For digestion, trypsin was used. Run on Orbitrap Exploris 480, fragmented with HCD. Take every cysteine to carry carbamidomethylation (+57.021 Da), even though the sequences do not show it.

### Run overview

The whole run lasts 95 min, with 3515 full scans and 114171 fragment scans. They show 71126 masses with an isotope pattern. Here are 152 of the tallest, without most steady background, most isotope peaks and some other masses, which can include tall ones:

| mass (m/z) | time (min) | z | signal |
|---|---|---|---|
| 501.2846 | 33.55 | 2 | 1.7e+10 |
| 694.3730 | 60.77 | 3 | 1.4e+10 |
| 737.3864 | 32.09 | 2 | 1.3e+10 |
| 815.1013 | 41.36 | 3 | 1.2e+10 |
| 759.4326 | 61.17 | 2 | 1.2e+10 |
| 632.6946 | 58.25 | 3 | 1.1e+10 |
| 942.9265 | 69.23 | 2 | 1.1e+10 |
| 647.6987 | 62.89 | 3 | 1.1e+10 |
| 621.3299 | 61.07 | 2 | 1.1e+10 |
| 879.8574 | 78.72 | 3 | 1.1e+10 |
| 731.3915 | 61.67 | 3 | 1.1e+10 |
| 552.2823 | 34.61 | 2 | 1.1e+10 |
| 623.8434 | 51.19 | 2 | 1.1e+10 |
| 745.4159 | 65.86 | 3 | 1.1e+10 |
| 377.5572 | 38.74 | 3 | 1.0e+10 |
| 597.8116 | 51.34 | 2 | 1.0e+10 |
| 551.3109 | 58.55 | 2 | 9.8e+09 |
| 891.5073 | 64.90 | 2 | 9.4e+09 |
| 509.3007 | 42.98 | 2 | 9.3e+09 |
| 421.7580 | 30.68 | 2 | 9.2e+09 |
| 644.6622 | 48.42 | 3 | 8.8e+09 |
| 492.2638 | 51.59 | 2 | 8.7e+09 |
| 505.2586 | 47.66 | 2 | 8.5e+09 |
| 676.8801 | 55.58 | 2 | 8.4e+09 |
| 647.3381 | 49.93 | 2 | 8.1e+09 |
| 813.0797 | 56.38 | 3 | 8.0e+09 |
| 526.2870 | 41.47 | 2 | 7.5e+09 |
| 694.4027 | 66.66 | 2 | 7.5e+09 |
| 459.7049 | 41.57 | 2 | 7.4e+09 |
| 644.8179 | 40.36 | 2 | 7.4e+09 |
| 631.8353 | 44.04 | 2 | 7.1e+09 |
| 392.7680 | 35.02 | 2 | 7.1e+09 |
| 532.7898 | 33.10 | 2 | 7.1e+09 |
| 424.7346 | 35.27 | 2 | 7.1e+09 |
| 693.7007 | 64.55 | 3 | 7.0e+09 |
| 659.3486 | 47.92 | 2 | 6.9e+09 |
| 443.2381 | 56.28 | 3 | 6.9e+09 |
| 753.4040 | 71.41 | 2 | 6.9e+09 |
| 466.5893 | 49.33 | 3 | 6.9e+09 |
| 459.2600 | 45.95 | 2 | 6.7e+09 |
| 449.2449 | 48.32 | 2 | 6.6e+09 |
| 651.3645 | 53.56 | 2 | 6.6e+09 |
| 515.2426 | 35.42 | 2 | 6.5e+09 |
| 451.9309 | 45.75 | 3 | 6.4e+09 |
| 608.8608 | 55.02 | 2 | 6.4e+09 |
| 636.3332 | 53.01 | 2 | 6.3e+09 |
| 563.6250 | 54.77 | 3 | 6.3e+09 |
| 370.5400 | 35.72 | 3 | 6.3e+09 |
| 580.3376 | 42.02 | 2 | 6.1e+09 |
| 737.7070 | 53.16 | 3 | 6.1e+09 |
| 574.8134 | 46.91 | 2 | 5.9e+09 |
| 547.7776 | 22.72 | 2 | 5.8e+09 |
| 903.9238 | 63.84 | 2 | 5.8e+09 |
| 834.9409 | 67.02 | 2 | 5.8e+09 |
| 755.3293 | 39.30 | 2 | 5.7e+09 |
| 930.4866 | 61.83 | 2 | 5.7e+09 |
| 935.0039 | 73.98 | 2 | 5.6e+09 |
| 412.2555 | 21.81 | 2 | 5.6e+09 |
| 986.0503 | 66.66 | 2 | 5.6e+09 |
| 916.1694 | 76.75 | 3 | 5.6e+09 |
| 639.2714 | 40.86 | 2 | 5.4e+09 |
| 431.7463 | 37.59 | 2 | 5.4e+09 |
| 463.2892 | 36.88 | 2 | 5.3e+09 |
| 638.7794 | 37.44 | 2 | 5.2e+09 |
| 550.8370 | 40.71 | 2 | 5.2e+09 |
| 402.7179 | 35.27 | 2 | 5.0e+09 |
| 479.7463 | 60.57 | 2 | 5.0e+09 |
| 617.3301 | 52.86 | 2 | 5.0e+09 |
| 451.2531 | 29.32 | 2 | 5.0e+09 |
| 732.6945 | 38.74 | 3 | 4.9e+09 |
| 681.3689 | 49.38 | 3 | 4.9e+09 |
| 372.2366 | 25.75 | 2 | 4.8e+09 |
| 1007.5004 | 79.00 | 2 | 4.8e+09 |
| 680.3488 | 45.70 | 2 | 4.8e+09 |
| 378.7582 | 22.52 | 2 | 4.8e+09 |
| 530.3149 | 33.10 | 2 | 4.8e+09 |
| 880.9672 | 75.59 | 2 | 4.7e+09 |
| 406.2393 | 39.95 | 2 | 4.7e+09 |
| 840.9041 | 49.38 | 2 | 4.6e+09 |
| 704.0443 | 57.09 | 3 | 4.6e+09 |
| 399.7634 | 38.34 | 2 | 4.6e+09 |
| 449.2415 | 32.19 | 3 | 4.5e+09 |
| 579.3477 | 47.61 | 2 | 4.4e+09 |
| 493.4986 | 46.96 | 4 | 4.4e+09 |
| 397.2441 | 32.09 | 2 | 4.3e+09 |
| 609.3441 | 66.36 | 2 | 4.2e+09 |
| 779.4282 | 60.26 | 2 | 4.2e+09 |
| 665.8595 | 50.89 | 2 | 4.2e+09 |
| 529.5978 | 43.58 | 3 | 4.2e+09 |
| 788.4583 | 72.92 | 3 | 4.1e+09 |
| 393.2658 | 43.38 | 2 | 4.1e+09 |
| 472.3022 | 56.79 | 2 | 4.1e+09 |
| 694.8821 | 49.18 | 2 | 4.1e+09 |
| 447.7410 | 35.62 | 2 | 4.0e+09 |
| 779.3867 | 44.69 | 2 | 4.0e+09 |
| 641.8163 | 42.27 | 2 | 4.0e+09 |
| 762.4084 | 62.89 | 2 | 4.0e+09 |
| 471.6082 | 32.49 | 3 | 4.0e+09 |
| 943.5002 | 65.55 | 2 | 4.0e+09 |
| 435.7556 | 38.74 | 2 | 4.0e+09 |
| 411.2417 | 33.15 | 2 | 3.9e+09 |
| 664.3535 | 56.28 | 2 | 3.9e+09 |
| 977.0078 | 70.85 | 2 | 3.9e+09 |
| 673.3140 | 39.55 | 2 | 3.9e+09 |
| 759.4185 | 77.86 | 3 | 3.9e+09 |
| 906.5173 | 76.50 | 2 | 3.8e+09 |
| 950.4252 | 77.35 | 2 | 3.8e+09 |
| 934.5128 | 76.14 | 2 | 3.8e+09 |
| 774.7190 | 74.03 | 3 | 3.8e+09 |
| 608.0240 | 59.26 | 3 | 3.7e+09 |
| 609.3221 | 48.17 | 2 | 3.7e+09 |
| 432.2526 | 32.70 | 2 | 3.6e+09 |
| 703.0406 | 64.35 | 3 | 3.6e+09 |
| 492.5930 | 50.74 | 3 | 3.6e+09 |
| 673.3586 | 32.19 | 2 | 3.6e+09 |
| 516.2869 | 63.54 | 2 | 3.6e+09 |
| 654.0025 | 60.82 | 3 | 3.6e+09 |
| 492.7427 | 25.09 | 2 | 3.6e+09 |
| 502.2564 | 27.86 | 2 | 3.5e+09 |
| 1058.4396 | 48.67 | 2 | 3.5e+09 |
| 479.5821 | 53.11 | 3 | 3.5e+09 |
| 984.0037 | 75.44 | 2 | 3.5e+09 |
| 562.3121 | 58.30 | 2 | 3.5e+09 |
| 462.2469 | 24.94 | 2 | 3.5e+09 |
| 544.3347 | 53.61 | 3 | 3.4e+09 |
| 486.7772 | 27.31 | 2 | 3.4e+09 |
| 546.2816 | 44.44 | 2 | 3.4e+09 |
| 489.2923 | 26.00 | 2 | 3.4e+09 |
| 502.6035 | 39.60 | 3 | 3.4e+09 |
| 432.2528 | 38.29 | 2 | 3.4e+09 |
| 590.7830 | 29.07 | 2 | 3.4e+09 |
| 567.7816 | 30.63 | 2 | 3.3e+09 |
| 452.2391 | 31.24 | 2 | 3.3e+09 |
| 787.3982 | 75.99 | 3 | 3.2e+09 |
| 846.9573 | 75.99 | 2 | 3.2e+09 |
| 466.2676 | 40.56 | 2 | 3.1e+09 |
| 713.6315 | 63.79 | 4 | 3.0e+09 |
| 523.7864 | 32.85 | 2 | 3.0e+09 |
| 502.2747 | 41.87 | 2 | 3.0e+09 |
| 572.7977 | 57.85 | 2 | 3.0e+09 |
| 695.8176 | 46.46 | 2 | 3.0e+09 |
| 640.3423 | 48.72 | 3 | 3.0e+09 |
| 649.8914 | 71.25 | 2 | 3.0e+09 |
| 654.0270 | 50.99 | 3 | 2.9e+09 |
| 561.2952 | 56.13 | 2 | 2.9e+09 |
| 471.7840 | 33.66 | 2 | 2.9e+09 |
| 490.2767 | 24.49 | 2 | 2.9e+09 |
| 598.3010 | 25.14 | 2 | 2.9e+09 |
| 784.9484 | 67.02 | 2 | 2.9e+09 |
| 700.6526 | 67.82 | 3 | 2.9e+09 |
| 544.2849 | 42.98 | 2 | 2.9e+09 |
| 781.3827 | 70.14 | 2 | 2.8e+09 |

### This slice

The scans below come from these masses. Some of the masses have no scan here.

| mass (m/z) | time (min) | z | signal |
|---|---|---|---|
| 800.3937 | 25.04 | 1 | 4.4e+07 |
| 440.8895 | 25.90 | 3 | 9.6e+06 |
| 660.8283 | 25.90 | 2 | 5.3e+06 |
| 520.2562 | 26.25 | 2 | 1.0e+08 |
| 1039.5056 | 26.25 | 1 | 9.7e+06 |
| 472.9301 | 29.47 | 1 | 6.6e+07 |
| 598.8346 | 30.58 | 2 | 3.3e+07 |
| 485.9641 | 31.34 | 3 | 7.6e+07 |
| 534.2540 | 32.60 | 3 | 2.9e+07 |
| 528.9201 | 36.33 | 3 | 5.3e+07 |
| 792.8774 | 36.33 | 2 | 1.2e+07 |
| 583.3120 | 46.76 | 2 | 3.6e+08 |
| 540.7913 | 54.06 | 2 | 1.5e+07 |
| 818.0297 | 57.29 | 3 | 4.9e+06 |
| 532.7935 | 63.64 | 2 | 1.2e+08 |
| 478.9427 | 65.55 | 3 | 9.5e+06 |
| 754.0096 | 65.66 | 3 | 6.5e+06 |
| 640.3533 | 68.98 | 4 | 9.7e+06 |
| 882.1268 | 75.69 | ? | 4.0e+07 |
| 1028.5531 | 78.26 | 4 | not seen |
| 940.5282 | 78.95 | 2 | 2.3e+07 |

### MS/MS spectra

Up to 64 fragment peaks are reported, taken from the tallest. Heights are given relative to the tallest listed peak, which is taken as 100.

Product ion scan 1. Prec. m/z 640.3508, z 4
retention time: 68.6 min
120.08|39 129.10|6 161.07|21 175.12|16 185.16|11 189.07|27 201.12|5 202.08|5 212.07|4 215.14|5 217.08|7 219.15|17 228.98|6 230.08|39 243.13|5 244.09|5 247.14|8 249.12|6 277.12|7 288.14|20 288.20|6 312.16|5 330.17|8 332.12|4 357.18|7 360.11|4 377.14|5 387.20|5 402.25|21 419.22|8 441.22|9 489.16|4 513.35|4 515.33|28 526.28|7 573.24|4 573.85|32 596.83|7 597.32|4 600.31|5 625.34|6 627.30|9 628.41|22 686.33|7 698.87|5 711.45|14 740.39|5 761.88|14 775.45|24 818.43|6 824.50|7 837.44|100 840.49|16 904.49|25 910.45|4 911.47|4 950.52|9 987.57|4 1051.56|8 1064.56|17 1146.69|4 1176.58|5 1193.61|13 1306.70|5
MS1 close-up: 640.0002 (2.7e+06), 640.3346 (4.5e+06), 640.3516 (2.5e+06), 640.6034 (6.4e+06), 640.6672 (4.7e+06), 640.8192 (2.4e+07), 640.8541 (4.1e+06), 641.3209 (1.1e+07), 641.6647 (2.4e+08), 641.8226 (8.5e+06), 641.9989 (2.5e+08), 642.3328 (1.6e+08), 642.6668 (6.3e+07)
Suggested sequence: GPTLEEALDMLEIPPKPVDKPLR (confidence 0.65); something else (confidence 0.35)
Fragment ions: 175.12 [y(1)], 288.20 [y(2)], 513.35 [y(4)], 824.50 [y(7)], 1146.69 [y(10)], 573.85 [y(10)^2], 627.30 [b(6)]

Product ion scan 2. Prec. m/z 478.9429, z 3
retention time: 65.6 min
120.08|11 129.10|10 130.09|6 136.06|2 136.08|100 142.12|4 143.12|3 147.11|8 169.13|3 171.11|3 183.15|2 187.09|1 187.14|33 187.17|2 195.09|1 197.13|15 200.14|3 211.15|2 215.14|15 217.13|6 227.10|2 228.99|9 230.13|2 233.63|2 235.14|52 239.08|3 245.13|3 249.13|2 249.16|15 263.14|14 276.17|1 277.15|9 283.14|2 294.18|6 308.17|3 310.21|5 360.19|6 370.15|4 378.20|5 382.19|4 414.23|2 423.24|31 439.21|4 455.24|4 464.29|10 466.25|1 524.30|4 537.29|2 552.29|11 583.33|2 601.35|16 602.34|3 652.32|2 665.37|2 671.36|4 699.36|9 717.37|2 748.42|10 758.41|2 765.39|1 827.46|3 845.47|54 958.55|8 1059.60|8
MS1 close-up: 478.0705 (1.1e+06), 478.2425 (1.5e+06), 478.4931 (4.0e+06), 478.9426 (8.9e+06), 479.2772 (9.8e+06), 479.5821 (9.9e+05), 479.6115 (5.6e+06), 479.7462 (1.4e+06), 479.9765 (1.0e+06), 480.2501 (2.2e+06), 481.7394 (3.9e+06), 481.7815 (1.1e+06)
Suggested sequence: VYLTLPFHGLFK (confidence 0.99)
Fragment ions: 147.11 [y(1)], 294.18 [y(2)], 464.29 [y(4)], 601.35 [y(5)], 748.42 [y(6)], 845.47 [y(7)], 423.24 [y(7)^2], 958.55 [y(8)], 1059.60 [y(9)], 263.14 [b(2)], 129.10 [y(1)-18], 130.09 [y(1)-17], 276.17 [y(2)-18], 277.15 [y(2)-17], 245.13 [b(2)-18], 235.14 [a(2)], 143.12 [internal GL-28], 171.11 [internal GL], 183.15 [internal LP-28], 187.14 [internal LT-28], 195.09 [internal HG], 197.13 [internal LT-18], 211.15 [internal LP], 215.14 [internal LT], 308.17 [internal HGL], 360.19 [internal YLT-18], 378.20 [internal YLT], 382.19 [internal PFH], 439.21 [internal PFHG], 455.24 [internal FHGL], 552.29 [internal PFHGL], 699.36 [internal PFHGLF], 120.08 [imm(F)], 136.08 [imm(Y)]

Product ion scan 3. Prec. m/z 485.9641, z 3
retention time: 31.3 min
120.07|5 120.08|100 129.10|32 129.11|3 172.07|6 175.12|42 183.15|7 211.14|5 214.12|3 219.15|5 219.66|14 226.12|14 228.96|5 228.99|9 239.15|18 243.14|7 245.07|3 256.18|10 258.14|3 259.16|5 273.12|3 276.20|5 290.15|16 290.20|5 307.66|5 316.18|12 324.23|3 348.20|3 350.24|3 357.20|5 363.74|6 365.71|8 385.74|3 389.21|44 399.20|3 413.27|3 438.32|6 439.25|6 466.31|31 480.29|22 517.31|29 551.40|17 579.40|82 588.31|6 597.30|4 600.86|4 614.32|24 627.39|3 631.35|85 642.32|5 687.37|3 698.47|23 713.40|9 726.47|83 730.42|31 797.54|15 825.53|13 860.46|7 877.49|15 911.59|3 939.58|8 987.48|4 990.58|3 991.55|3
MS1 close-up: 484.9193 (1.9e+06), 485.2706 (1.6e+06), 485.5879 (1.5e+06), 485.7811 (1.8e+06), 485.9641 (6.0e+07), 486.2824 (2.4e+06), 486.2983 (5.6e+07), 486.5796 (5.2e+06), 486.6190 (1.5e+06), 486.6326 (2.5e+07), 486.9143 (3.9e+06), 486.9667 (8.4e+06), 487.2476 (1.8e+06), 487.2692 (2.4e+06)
Suggested sequence: VRPILFVNKVDR (confidence 0.99)
Fragment ions: 175.12 [y(1)], 290.15 [y(2)], 389.21 [y(3)], 517.31 [y(4)], 259.16 [y(4)^2], 631.35 [y(5)], 316.18 [y(5)^2], 730.42 [y(6)], 365.71 [y(6)^2], 877.49 [y(7)], 439.25 [y(7)^2], 990.58 [y(8)], 600.86 [y(10)^2], 256.18 [b(2)], 466.31 [b(4)], 579.40 [b(5)], 290.20 [b(5)^2], 726.47 [b(6)], 363.74 [b(6)^2], 825.53 [b(7)], 413.27 [b(7)^2], 939.58 [b(8)], 273.12 [y(2)-17], 614.32 [y(5)-17], 307.66 [y(5)-17^2], 713.40 [y(6)-17], 357.20 [y(6)-17^2], 860.46 [y(7)-17], 239.15 [b(2)-17], 120.08 [b(2)-17^2], 438.32 [a(4)], 551.40 [a(5)], 698.47 [a(6)], 797.54 [a(7)], 480.29 [p-17^3], 183.15 [internal PI-28], 211.14 [internal PI], 214.12 [internal VN], 243.14 [internal NK], 324.23 [internal PIL], 129.11 [imm(R)]

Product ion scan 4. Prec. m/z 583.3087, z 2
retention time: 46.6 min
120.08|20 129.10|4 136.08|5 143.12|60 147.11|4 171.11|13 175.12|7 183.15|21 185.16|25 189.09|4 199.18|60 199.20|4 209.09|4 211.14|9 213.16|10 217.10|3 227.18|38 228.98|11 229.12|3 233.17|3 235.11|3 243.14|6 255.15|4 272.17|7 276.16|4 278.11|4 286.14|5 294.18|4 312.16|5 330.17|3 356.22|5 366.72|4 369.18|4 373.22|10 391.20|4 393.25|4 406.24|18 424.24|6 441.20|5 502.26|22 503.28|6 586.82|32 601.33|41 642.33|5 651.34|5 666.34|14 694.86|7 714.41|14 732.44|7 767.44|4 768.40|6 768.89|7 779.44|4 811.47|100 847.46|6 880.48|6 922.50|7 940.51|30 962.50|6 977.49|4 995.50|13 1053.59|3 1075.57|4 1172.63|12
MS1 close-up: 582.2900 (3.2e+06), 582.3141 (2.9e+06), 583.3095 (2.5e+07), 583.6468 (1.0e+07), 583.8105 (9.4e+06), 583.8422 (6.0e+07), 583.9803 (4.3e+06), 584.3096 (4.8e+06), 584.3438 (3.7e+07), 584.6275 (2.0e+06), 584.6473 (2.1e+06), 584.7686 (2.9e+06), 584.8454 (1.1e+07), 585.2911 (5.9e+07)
Suggested sequence: GIS(fo)TIYNLEK (confidence 0.75); something else (confidence 0.25)
Fragment ions: 147.11 [y(1)], 276.16 [y(2)], 503.28 [y(4)], 666.34 [y(5)], 779.44 [y(6)], 880.48 [y(7)], 995.50 [y(8)], 171.11 [b(2)], 286.14 [b(3)], 129.10 [y(1)-18], 977.49 [y(8)-18], 369.18 [b(4)-18], 143.12 [a(2)], 136.08 [imm(Y)]

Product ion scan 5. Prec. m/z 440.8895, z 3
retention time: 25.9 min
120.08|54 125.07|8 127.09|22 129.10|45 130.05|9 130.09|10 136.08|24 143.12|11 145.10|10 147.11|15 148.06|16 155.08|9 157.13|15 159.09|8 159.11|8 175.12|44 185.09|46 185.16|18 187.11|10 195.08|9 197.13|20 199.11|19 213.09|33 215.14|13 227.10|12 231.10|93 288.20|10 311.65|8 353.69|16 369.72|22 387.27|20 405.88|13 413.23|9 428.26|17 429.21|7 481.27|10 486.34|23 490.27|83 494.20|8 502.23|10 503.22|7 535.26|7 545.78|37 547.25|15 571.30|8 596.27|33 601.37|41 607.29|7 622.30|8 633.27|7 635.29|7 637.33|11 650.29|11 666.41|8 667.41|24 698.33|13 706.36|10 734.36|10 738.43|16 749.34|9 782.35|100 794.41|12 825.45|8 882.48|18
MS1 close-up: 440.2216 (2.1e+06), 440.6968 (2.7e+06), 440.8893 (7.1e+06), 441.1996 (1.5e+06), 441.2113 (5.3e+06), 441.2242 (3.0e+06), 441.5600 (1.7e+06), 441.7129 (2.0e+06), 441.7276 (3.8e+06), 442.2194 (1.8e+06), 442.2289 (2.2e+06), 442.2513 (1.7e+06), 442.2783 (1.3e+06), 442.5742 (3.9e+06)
Suggested sequence: DPEPGSHDVVIR (confidence 0.99)
Fragment ions: 175.12 [y(1)], 288.20 [y(2)], 387.27 [y(3)], 486.34 [y(4)], 601.37 [y(5)], 738.43 [y(6)], 369.72 [y(6)^2], 825.45 [y(7)], 413.23 [y(7)^2], 882.48 [y(8)], 490.27 [y(9)^2], 213.09 [b(2)], 481.27 [y(9)-18^2], 545.78 [y(10)-18^2], 195.08 [b(2)-18], 185.09 [a(2)], 494.20 [internal PGSHD]

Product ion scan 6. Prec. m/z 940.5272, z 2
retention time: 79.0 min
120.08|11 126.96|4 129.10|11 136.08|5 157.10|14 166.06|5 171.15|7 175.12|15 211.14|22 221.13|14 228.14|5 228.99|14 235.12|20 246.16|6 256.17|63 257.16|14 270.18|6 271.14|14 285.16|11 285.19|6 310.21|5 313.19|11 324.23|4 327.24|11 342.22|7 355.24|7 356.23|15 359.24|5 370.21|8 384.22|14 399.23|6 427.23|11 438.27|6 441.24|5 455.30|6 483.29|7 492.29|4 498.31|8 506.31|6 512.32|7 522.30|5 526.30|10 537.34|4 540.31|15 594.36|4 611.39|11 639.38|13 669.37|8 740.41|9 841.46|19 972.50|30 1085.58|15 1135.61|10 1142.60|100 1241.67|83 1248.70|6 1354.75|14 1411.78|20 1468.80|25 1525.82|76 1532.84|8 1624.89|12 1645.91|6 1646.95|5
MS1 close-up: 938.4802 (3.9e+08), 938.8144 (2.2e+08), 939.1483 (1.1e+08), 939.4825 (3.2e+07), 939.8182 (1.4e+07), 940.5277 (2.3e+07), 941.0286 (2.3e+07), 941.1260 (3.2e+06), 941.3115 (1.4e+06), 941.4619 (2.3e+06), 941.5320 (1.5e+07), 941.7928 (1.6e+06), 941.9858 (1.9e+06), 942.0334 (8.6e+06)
Suggested sequence: PHLGNLIGSILSADVFAR (confidence 0.80); something else (confidence 0.20)
Fragment ions: 175.12 [y(1)], 246.16 [y(2)], 492.29 [y(4)], 1135.61 [y(11)], 1248.70 [y(12)], 1532.84 [y(15)], 1645.91 [y(16)], 235.12 [b(2)], 120.08 [imm(F)]

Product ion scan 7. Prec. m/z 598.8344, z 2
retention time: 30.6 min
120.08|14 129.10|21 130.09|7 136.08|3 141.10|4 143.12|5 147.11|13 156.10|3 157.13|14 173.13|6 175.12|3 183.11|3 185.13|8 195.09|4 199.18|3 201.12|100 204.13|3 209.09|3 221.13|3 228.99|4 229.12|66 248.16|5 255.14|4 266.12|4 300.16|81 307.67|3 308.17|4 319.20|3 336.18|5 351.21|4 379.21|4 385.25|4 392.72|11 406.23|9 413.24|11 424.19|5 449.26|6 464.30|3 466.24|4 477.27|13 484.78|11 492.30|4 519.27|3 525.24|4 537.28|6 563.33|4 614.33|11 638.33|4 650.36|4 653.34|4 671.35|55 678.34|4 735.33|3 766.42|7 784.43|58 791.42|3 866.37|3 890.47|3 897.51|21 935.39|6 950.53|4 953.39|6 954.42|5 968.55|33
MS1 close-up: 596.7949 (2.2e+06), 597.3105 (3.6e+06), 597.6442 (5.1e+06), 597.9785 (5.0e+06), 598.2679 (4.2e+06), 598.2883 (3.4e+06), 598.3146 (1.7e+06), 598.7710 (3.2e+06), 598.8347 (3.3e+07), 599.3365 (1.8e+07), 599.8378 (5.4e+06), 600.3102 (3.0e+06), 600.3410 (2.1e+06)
Suggested sequence: DIAIIGHASATK (confidence 0.99)
Fragment ions: 147.11 [y(1)], 248.16 [y(2)], 319.20 [y(3)], 406.23 [y(4)], 477.27 [y(5)], 614.33 [y(6)], 307.67 [y(6)^2], 671.35 [y(7)], 336.18 [y(7)^2], 784.43 [y(8)], 392.72 [y(8)^2], 897.51 [y(9)], 449.26 [y(9)^2], 968.55 [y(10)], 484.78 [y(10)^2], 229.12 [b(2)], 300.16 [b(3)], 413.24 [b(4)], 129.10 [y(1)-18], 130.09 [y(1)-17], 653.34 [y(7)-18], 766.42 [y(8)-18], 950.53 [y(10)-18], 201.12 [a(2)], 385.25 [a(4)], 157.13 [internal IA-28], 185.13 [internal IA], 195.09 [internal GH], 266.12 [internal GHA], 308.17 [internal IGH], 379.21 [internal IGHA]

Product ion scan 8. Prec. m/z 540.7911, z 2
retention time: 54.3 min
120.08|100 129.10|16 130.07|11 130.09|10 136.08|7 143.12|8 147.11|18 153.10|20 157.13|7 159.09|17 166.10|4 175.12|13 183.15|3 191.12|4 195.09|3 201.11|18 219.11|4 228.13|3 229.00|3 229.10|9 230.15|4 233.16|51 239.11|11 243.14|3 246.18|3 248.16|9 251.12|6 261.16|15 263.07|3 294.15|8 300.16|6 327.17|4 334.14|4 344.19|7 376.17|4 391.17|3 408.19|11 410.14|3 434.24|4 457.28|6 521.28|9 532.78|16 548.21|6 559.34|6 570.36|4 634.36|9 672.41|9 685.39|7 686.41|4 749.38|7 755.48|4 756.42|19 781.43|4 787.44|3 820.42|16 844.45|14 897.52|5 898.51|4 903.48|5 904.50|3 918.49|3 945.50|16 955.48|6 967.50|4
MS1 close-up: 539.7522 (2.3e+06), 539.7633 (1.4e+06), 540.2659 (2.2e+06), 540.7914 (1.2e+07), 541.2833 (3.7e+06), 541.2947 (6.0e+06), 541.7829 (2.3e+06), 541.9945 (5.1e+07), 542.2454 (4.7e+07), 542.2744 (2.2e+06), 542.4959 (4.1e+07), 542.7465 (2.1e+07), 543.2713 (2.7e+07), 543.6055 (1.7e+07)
Suggested sequence: LFADILNM(ox)K (confidence 0.99)
Fragment ions: 147.11 [y(1)], 294.15 [y(2)], 408.19 [y(3)], 521.28 [y(4)], 634.36 [y(5)], 749.38 [y(6)], 820.42 [y(7)], 967.50 [y(8)], 261.16 [b(2)], 787.44 [b(7)], 129.10 [y(1)-18], 130.09 [y(1)-17], 230.15 [y(2)-64], 344.19 [y(3)-64], 391.17 [y(3)-17], 457.28 [y(4)-64], 570.36 [y(5)-64], 685.39 [y(6)-64], 756.42 [y(7)-64], 233.16 [a(2)], 191.12 [internal FA-28], 219.11 [internal FA], 228.13 [internal LN], 300.16 [internal ADI], 334.14 [internal FAD], 120.08 [imm(F)]

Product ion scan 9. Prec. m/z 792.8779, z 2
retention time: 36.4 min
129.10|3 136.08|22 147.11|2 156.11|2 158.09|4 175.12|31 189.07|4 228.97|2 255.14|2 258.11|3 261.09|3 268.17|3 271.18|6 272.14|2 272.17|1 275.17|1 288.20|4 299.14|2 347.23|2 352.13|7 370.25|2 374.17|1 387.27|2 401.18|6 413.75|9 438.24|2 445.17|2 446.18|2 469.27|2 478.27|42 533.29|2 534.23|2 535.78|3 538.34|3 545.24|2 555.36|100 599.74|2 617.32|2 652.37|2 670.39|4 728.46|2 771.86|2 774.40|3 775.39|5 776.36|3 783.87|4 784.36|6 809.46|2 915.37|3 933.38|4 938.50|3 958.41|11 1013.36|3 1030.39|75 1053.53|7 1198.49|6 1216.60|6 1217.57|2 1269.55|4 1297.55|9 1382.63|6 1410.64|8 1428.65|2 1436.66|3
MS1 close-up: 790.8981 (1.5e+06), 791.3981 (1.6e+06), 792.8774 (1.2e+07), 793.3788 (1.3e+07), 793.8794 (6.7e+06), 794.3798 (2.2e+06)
Suggested sequence: MGYYDERDPAVLR (confidence 0.99)
Fragment ions: 175.12 [y(1)], 288.20 [y(2)], 387.27 [y(3)], 555.36 [y(5)], 670.39 [y(6)], 413.75 [y(7)^2], 478.27 [y(8)^2], 535.78 [y(9)^2], 617.32 [y(10)^2], 189.07 [b(2)], 352.13 [b(3)], 915.37 [b(7)], 1030.39 [b(8)], 1198.49 [b(10)], 599.74 [b(10)^2], 1297.55 [b(11)], 1410.64 [b(12)], 158.09 [y(1)-17], 271.18 [y(2)-17], 370.25 [y(3)-17], 538.34 [y(5)-17], 652.37 [y(6)-18], 809.46 [y(7)-17], 938.50 [y(8)-17], 469.27 [y(8)-18^2], 1053.53 [y(9)-17], 1216.60 [y(10)-17], 1013.36 [b(8)-17], 1269.55 [a(11)], 1382.63 [a(12)], 783.87 [p-18^2], 784.36 [p-17^2], 268.17 [internal PAV], 272.14 [internal RD], 401.18 [internal DER], 136.08 [imm(Y)]

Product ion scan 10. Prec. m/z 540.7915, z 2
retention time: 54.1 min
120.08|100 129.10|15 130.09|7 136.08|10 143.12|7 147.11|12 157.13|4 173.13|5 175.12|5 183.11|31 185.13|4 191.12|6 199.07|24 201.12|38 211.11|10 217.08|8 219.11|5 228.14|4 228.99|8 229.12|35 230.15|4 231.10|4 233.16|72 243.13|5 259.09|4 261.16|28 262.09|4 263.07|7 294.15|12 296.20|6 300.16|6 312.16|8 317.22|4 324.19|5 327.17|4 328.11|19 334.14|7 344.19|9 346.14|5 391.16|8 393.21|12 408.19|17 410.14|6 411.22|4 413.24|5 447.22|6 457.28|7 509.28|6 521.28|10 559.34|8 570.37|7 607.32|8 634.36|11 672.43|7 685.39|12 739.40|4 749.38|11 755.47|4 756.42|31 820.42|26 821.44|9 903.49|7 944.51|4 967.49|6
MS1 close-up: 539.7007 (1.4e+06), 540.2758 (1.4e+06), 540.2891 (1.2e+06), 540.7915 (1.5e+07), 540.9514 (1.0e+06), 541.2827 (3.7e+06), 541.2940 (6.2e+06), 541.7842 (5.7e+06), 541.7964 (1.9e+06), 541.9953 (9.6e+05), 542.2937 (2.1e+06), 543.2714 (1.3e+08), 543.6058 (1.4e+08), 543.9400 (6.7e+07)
Same precursor as scan 8 and at about the same time. The peaks in common include that scan's y(1), y(2), y(3), y(4), y(5), y(6), y(7) and y(8).
Suggested sequence: LFADILNM(ox)K (confidence 0.99)
Fragment ions: 147.11 [y(1)], 294.15 [y(2)], 408.19 [y(3)], 521.28 [y(4)], 634.36 [y(5)], 749.38 [y(6)], 820.42 [y(7)], 967.49 [y(8)], 261.16 [b(2)], 447.22 [b(4)], 129.10 [y(1)-18], 130.09 [y(1)-17], 230.15 [y(2)-64], 344.19 [y(3)-64], 391.16 [y(3)-17], 457.28 [y(4)-64], 685.39 [y(6)-64], 756.42 [y(7)-64], 903.49 [y(8)-64], 233.16 [a(2)], 191.12 [internal FA-28], 201.12 [internal DI-28], 219.11 [internal FA], 228.14 [internal LN], 229.12 [internal DI], 262.09 [internal NM(ox)], 300.16 [internal ADI], 334.14 [internal FAD], 413.24 [internal ADIL], 120.08 [imm(F)]

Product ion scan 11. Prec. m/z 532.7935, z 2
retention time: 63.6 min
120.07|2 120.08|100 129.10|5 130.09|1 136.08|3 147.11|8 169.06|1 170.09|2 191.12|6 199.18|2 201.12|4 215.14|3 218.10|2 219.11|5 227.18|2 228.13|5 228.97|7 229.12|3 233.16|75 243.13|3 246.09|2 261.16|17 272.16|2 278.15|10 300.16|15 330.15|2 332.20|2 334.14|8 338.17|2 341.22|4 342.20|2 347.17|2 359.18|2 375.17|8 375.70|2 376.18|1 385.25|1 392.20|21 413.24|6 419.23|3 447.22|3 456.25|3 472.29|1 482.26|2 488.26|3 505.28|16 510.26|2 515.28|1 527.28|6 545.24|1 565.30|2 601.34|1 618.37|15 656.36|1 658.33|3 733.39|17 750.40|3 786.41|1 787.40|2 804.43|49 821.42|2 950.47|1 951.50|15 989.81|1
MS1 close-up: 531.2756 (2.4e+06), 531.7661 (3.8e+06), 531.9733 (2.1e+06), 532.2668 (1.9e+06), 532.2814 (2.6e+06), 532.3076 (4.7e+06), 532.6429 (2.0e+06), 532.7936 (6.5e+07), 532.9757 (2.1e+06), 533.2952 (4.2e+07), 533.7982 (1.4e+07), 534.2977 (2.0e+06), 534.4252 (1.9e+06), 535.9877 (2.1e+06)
Against scan 8, this peptide measures about 16.00 Da lighter. Shared peaks include that scan's b(2) and y(1). Shifted by that mass: scan 8's y(2) to 278.15, y(3) to 392.20, y(4) to 505.28, y(5) to 618.37, y(6) to 733.39.
Suggested sequence: LFADILNMK (confidence 0.99)
Fragment ions: 147.11 [y(1)], 278.15 [y(2)], 392.20 [y(3)], 505.28 [y(4)], 618.37 [y(5)], 733.39 [y(6)], 804.43 [y(7)], 951.50 [y(8)], 261.16 [b(2)], 332.20 [b(3)], 447.22 [b(4)], 129.10 [y(1)-18], 130.09 [y(1)-17], 375.17 [y(3)-17], 488.26 [y(4)-17], 601.34 [y(5)-17], 786.41 [y(7)-18], 787.40 [y(7)-17], 233.16 [a(2)], 419.23 [a(4)], 191.12 [internal FA-28], 199.18 [internal IL-28], 201.12 [internal DI-28], 218.10 [internal NM-28], 219.11 [internal FA], 227.18 [internal IL], 228.13 [internal LN], 229.12 [internal DI], 246.09 [internal NM], 300.16 [internal ADI], 334.14 [internal FAD], 341.22 [internal ILN], 342.20 [internal DIL], 359.18 [internal LNM], 413.24 [internal ADIL], 456.25 [internal DILN], 120.08 [imm(F)]

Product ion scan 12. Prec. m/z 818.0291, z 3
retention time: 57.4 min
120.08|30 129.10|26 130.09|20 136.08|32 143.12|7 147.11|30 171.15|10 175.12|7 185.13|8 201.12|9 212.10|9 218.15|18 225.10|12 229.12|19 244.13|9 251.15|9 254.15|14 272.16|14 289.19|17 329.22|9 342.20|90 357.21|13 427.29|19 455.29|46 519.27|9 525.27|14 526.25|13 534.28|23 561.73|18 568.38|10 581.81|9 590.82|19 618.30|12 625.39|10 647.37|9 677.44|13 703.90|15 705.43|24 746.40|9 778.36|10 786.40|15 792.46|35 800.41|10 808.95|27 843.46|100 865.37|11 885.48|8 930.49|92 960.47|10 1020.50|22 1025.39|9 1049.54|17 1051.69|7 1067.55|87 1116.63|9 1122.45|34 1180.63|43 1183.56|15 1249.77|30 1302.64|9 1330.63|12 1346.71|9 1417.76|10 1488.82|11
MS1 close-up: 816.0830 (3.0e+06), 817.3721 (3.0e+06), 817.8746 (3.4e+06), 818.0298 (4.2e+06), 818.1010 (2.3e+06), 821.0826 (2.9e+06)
Suggested sequence: TYRLEDLEYFPCSCPVCSR (confidence 0.90)
Fragment ions: 175.12 [y(1)], 618.30 [y(5)], 865.37 [y(7)], 1025.39 [y(8)], 1122.45 [y(9)], 561.73 [y(9)^2], 1020.50 [b(8)], 1183.56 [b(9)], 1330.63 [b(10)], 1302.64 [a(10)], 120.08 [imm(F)], 136.08 [imm(Y)]

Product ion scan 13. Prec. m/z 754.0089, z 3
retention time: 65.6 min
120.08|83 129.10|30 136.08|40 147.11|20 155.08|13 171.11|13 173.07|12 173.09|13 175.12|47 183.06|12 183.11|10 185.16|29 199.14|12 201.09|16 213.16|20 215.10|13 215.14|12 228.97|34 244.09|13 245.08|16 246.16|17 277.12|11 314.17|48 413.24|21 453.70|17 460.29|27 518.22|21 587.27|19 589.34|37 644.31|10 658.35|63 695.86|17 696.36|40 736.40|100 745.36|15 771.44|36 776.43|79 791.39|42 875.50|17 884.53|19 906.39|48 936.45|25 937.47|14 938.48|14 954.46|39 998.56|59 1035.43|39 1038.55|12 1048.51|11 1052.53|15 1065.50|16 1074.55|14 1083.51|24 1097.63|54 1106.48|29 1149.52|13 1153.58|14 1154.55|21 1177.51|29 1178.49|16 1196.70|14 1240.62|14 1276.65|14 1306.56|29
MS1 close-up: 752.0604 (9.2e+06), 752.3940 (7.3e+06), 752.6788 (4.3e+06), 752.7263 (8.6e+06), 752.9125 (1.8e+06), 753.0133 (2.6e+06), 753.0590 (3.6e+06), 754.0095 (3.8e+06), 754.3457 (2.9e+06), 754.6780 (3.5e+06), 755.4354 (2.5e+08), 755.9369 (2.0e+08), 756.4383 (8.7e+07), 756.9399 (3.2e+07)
Suggested sequence: no peptide assigned

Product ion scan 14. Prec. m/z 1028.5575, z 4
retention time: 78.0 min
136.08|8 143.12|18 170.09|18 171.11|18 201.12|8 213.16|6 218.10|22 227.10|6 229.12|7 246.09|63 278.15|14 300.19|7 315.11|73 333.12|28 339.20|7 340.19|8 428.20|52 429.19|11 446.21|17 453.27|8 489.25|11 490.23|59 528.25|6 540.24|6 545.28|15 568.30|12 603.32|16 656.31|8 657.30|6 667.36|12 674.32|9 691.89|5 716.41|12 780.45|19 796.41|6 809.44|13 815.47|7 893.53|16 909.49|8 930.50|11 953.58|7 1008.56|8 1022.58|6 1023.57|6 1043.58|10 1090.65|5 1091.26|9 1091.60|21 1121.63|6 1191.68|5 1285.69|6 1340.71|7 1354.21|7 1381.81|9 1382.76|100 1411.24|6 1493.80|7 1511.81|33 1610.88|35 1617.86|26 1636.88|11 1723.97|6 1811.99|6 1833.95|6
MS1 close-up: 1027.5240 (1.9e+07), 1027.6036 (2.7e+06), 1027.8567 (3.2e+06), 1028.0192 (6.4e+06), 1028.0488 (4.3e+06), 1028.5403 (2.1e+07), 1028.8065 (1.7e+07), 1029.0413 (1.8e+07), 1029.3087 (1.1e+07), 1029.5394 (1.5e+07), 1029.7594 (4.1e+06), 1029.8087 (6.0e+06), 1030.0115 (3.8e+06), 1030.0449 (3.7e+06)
Suggested sequence: AVIGGNTGGIPLQIIHGYTGFLVNTPEEATHYLIYLLR (confidence 0.60); something else (confidence 0.40)
Fragment ions: 953.58 [y(7)], 1090.65 [y(8)], 1191.68 [y(9)], 1617.86 [y(13)], 809.44 [y(13)^2], 1354.21 [y(23)^2], 1091.26 [y(28)^3], 171.11 [b(2)], 143.12 [a(2)], 136.08 [imm(Y)], 1091.60 [y(28)^3+i]

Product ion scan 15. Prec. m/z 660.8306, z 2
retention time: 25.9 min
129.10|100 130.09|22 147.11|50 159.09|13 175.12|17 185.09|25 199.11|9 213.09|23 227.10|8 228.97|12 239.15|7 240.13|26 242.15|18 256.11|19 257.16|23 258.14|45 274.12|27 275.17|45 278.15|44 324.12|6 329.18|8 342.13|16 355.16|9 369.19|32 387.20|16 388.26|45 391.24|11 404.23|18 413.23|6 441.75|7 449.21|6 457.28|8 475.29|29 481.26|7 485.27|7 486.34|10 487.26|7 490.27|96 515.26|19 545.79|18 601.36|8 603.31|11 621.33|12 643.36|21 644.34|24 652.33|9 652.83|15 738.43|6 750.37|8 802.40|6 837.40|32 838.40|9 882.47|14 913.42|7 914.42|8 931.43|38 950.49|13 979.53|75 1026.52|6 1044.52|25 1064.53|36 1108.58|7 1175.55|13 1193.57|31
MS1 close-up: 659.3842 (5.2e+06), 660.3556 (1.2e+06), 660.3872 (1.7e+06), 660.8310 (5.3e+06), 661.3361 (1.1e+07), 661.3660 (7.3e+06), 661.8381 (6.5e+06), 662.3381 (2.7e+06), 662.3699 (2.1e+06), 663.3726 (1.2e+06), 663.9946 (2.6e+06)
Same neutral mass as scan 5, in a different charge state and at about the same time. Shared peaks include scan 5's b(2), y(1), y(4), y(5), y(6), y(7)^2, y(8) and y(9)^2.
Suggested sequence: DPEPGSHDVVIR (confidence 0.99)
Fragment ions: 175.12 [y(1)], 486.34 [y(4)], 601.36 [y(5)], 738.43 [y(6)], 413.23 [y(7)^2], 882.47 [y(8)], 441.75 [y(8)^2], 979.53 [y(9)], 490.27 [y(9)^2], 1108.58 [y(10)], 603.31 [y(11)^2], 213.09 [b(2)], 342.13 [b(3)], 404.23 [y(7)-18^2], 481.26 [y(9)-18^2], 545.79 [y(10)-18^2], 324.12 [b(3)-18], 185.09 [a(2)]

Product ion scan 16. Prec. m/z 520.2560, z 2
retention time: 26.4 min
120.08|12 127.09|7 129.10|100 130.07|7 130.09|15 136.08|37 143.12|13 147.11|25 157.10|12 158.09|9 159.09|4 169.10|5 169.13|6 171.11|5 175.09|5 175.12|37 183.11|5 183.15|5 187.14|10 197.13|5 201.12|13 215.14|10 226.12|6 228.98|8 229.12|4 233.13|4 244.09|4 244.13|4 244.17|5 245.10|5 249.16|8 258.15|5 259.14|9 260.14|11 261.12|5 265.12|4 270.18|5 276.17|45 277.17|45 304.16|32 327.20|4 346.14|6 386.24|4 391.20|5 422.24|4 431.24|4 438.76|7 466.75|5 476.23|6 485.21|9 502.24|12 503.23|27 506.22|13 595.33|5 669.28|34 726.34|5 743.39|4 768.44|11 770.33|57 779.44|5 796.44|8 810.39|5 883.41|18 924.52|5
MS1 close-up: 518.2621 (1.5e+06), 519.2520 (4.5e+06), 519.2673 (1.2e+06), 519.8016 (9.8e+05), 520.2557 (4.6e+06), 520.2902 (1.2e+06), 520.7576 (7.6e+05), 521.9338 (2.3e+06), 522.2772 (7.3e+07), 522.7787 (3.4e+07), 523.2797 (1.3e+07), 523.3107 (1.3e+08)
Suggested sequence: GVITYSDER (confidence 0.99)
Fragment ions: 175.12 [y(1)], 304.16 [y(2)], 506.22 [y(4)], 669.28 [y(5)], 770.33 [y(6)], 883.41 [y(7)], 157.10 [b(2)], 270.18 [b(3)], 158.09 [y(1)-17], 129.10 [a(2)], 187.14 [internal IT-28], 197.13 [internal IT-18], 215.14 [internal IT], 265.12 [internal TY], 136.08 [imm(Y)]

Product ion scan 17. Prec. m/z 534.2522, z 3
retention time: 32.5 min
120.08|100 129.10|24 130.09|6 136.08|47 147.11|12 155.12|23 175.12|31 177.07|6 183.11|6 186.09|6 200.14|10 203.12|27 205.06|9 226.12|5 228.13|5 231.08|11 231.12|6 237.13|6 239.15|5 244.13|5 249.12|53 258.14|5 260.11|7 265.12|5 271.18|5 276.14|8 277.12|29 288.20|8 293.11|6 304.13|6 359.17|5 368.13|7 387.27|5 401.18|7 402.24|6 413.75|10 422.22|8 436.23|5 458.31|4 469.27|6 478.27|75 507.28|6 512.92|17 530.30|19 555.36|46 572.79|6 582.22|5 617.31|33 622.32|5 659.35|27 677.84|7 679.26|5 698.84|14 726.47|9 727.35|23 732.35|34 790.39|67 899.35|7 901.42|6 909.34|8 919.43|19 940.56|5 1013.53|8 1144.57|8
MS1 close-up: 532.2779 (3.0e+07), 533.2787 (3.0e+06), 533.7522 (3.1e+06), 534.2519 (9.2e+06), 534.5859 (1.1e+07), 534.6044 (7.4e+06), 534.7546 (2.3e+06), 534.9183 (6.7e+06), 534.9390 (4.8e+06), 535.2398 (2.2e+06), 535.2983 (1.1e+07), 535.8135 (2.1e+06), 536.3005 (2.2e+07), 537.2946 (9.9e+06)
Against scan 9, the neutral mass is about 15.99 Da heavier. The peaks in common include that scan's y(1), y(2), y(3), y(5), y(7)^2, y(8)^2 and y(10)^2. Moved by the same mass: that scan's b(2) to 205.06, b(3) to 368.13.
Suggested sequence: M(ox)GYYDERDPAVLR (confidence 0.99)
Fragment ions: 175.12 [y(1)], 288.20 [y(2)], 387.27 [y(3)], 458.31 [y(4)], 555.36 [y(5)], 413.75 [y(7)^2], 478.27 [y(8)^2], 617.31 [y(10)^2], 698.84 [y(11)^2], 727.35 [y(12)^2], 205.06 [b(2)], 368.13 [b(3)], 271.18 [y(2)-17], 469.27 [y(8)-18^2], 304.13 [b(3)-64], 582.22 [b(5)-64], 177.07 [a(2)], 512.92 [p-64^3], 401.18 [internal DER], 136.08 [imm(Y)]
Probably co-isolated: FEMEQNLR (2+), giving 277.12 [b(2)], 402.24 [y(3)], 530.30 [y(4)], 659.35 [y(5)], 790.39 [y(6)], 919.43 [y(7)]

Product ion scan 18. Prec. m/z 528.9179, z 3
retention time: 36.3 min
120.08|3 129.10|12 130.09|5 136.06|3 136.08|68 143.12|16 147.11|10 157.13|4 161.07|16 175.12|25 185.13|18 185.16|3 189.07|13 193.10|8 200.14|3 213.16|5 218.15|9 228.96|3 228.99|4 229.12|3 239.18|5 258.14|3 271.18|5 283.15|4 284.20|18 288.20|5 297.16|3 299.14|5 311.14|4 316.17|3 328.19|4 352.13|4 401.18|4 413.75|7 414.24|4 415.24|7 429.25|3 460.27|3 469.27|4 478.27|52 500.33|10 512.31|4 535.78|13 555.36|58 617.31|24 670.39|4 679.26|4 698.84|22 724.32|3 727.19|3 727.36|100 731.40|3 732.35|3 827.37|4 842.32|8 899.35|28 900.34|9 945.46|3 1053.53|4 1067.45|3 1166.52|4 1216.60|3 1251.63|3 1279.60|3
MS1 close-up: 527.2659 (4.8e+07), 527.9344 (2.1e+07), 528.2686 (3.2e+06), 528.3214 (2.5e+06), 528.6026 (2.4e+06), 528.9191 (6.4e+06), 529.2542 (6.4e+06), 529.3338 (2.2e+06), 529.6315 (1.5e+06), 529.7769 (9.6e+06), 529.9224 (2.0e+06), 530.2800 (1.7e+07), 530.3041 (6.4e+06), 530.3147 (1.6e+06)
The same neutral mass as scan 9, at another charge and at about the same time. Recurring here: scan 9's y(1), y(2), y(5), y(6), y(7)^2, y(8)^2, y(9)^2 and y(10)^2.
Suggested sequence: MGYYDERDPAVLR (confidence 0.90)
Fragment ions: 175.12 [y(1)], 288.20 [y(2)], 555.36 [y(5)], 670.39 [y(6)], 413.75 [y(7)^2], 478.27 [y(8)^2], 535.78 [y(9)^2], 617.31 [y(10)^2], 698.84 [y(11)^2], 727.36 [y(12)^2], 189.07 [b(2)], 352.13 [b(3)], 271.18 [y(2)-17], 469.27 [y(8)-18^2], 1053.53 [y(9)-17], 1216.60 [y(10)-17], 161.07 [a(2)], 185.16 [internal VL-28], 213.16 [internal VL], 284.20 [internal AVL], 401.18 [internal DER], 136.08 [imm(Y)]

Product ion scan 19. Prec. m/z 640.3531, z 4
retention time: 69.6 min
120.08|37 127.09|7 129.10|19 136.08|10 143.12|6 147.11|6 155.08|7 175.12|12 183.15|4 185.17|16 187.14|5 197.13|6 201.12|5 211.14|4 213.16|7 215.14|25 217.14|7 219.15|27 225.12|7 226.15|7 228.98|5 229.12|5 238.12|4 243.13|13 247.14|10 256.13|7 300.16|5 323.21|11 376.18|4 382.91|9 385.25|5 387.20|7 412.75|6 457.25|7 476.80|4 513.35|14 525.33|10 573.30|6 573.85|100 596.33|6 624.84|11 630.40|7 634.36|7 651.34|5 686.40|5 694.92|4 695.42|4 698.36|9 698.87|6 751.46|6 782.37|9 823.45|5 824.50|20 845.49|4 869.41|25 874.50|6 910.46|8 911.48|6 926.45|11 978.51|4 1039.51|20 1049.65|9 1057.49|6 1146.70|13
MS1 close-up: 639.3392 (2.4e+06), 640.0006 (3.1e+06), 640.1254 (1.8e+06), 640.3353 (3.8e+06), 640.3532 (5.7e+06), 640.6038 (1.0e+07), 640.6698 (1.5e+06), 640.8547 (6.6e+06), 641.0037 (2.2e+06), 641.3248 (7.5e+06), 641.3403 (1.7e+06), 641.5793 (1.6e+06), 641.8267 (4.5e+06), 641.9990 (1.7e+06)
Suggested sequence: GPTLEEALDMLEIPPKPVDKPLR (confidence 0.99)
Fragment ions: 175.12 [y(1)], 385.25 [y(3)], 513.35 [y(4)], 824.50 [y(7)], 412.75 [y(7)^2], 476.80 [y(8)^2], 1049.65 [y(9)], 525.33 [y(9)^2], 1146.70 [y(10)], 573.85 [y(10)^2], 382.91 [y(10)^3], 630.40 [y(11)^2], 694.92 [y(12)^2], 751.46 [y(13)^2], 874.50 [y(15)^2], 155.08 [b(2)], 256.13 [b(3)], 926.45 [b(9)], 1057.49 [b(10)], 686.40 [y(12)-17^2], 238.12 [b(3)-18], 127.09 [a(2)], 183.15 [internal IP-28], 187.14 [internal TL-28], 197.13 [internal PV], 201.12 [internal LD-28], 211.14 [internal IP], 215.14 [internal TL], 225.12 [internal LE-18], 226.15 [internal PK], 229.12 [internal LD], 243.13 [internal LE], 300.16 [internal ALD], 323.21 [internal PPK], 634.36 [internal PPKPVD], 695.42 [y(12)^2+i]

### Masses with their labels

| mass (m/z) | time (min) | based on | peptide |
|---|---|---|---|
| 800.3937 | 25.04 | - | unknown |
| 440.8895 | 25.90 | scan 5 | DPEPGSHDVVIR |
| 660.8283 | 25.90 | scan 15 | DPEPGSHDVVIR |
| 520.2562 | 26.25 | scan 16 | GVITYSDER |
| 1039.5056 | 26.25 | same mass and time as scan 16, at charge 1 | GVITYSDER |
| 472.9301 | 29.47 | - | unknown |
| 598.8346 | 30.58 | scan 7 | DIAIIGHASATK |
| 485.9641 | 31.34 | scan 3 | VRPILFVNKVDR |
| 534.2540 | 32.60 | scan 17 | M(ox)GYYDERDPAVLR |
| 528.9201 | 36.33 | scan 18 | MGYYDERDPAVLR |
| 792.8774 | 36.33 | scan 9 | MGYYDERDPAVLR |
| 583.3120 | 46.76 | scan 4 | GIS(fo)TIYNLEK (uncertain) |
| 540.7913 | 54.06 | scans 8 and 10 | LFADILNM(ox)K |
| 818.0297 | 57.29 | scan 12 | TYRLEDLEYFPCSCPVCSR |
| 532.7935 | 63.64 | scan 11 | LFADILNMK |
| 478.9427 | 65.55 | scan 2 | VYLTLPFHGLFK |
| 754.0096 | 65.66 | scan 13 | unknown |
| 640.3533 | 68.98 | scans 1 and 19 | GPTLEEALDMLEIPPKPVDKPLR |
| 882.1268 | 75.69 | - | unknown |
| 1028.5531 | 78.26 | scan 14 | AVIGGNTGGIPLQIIHGYTGFLVNTPEEATHYLIYLLR (uncertain) |
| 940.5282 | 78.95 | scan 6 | PHLGNLIGSILSADVFAR (uncertain) |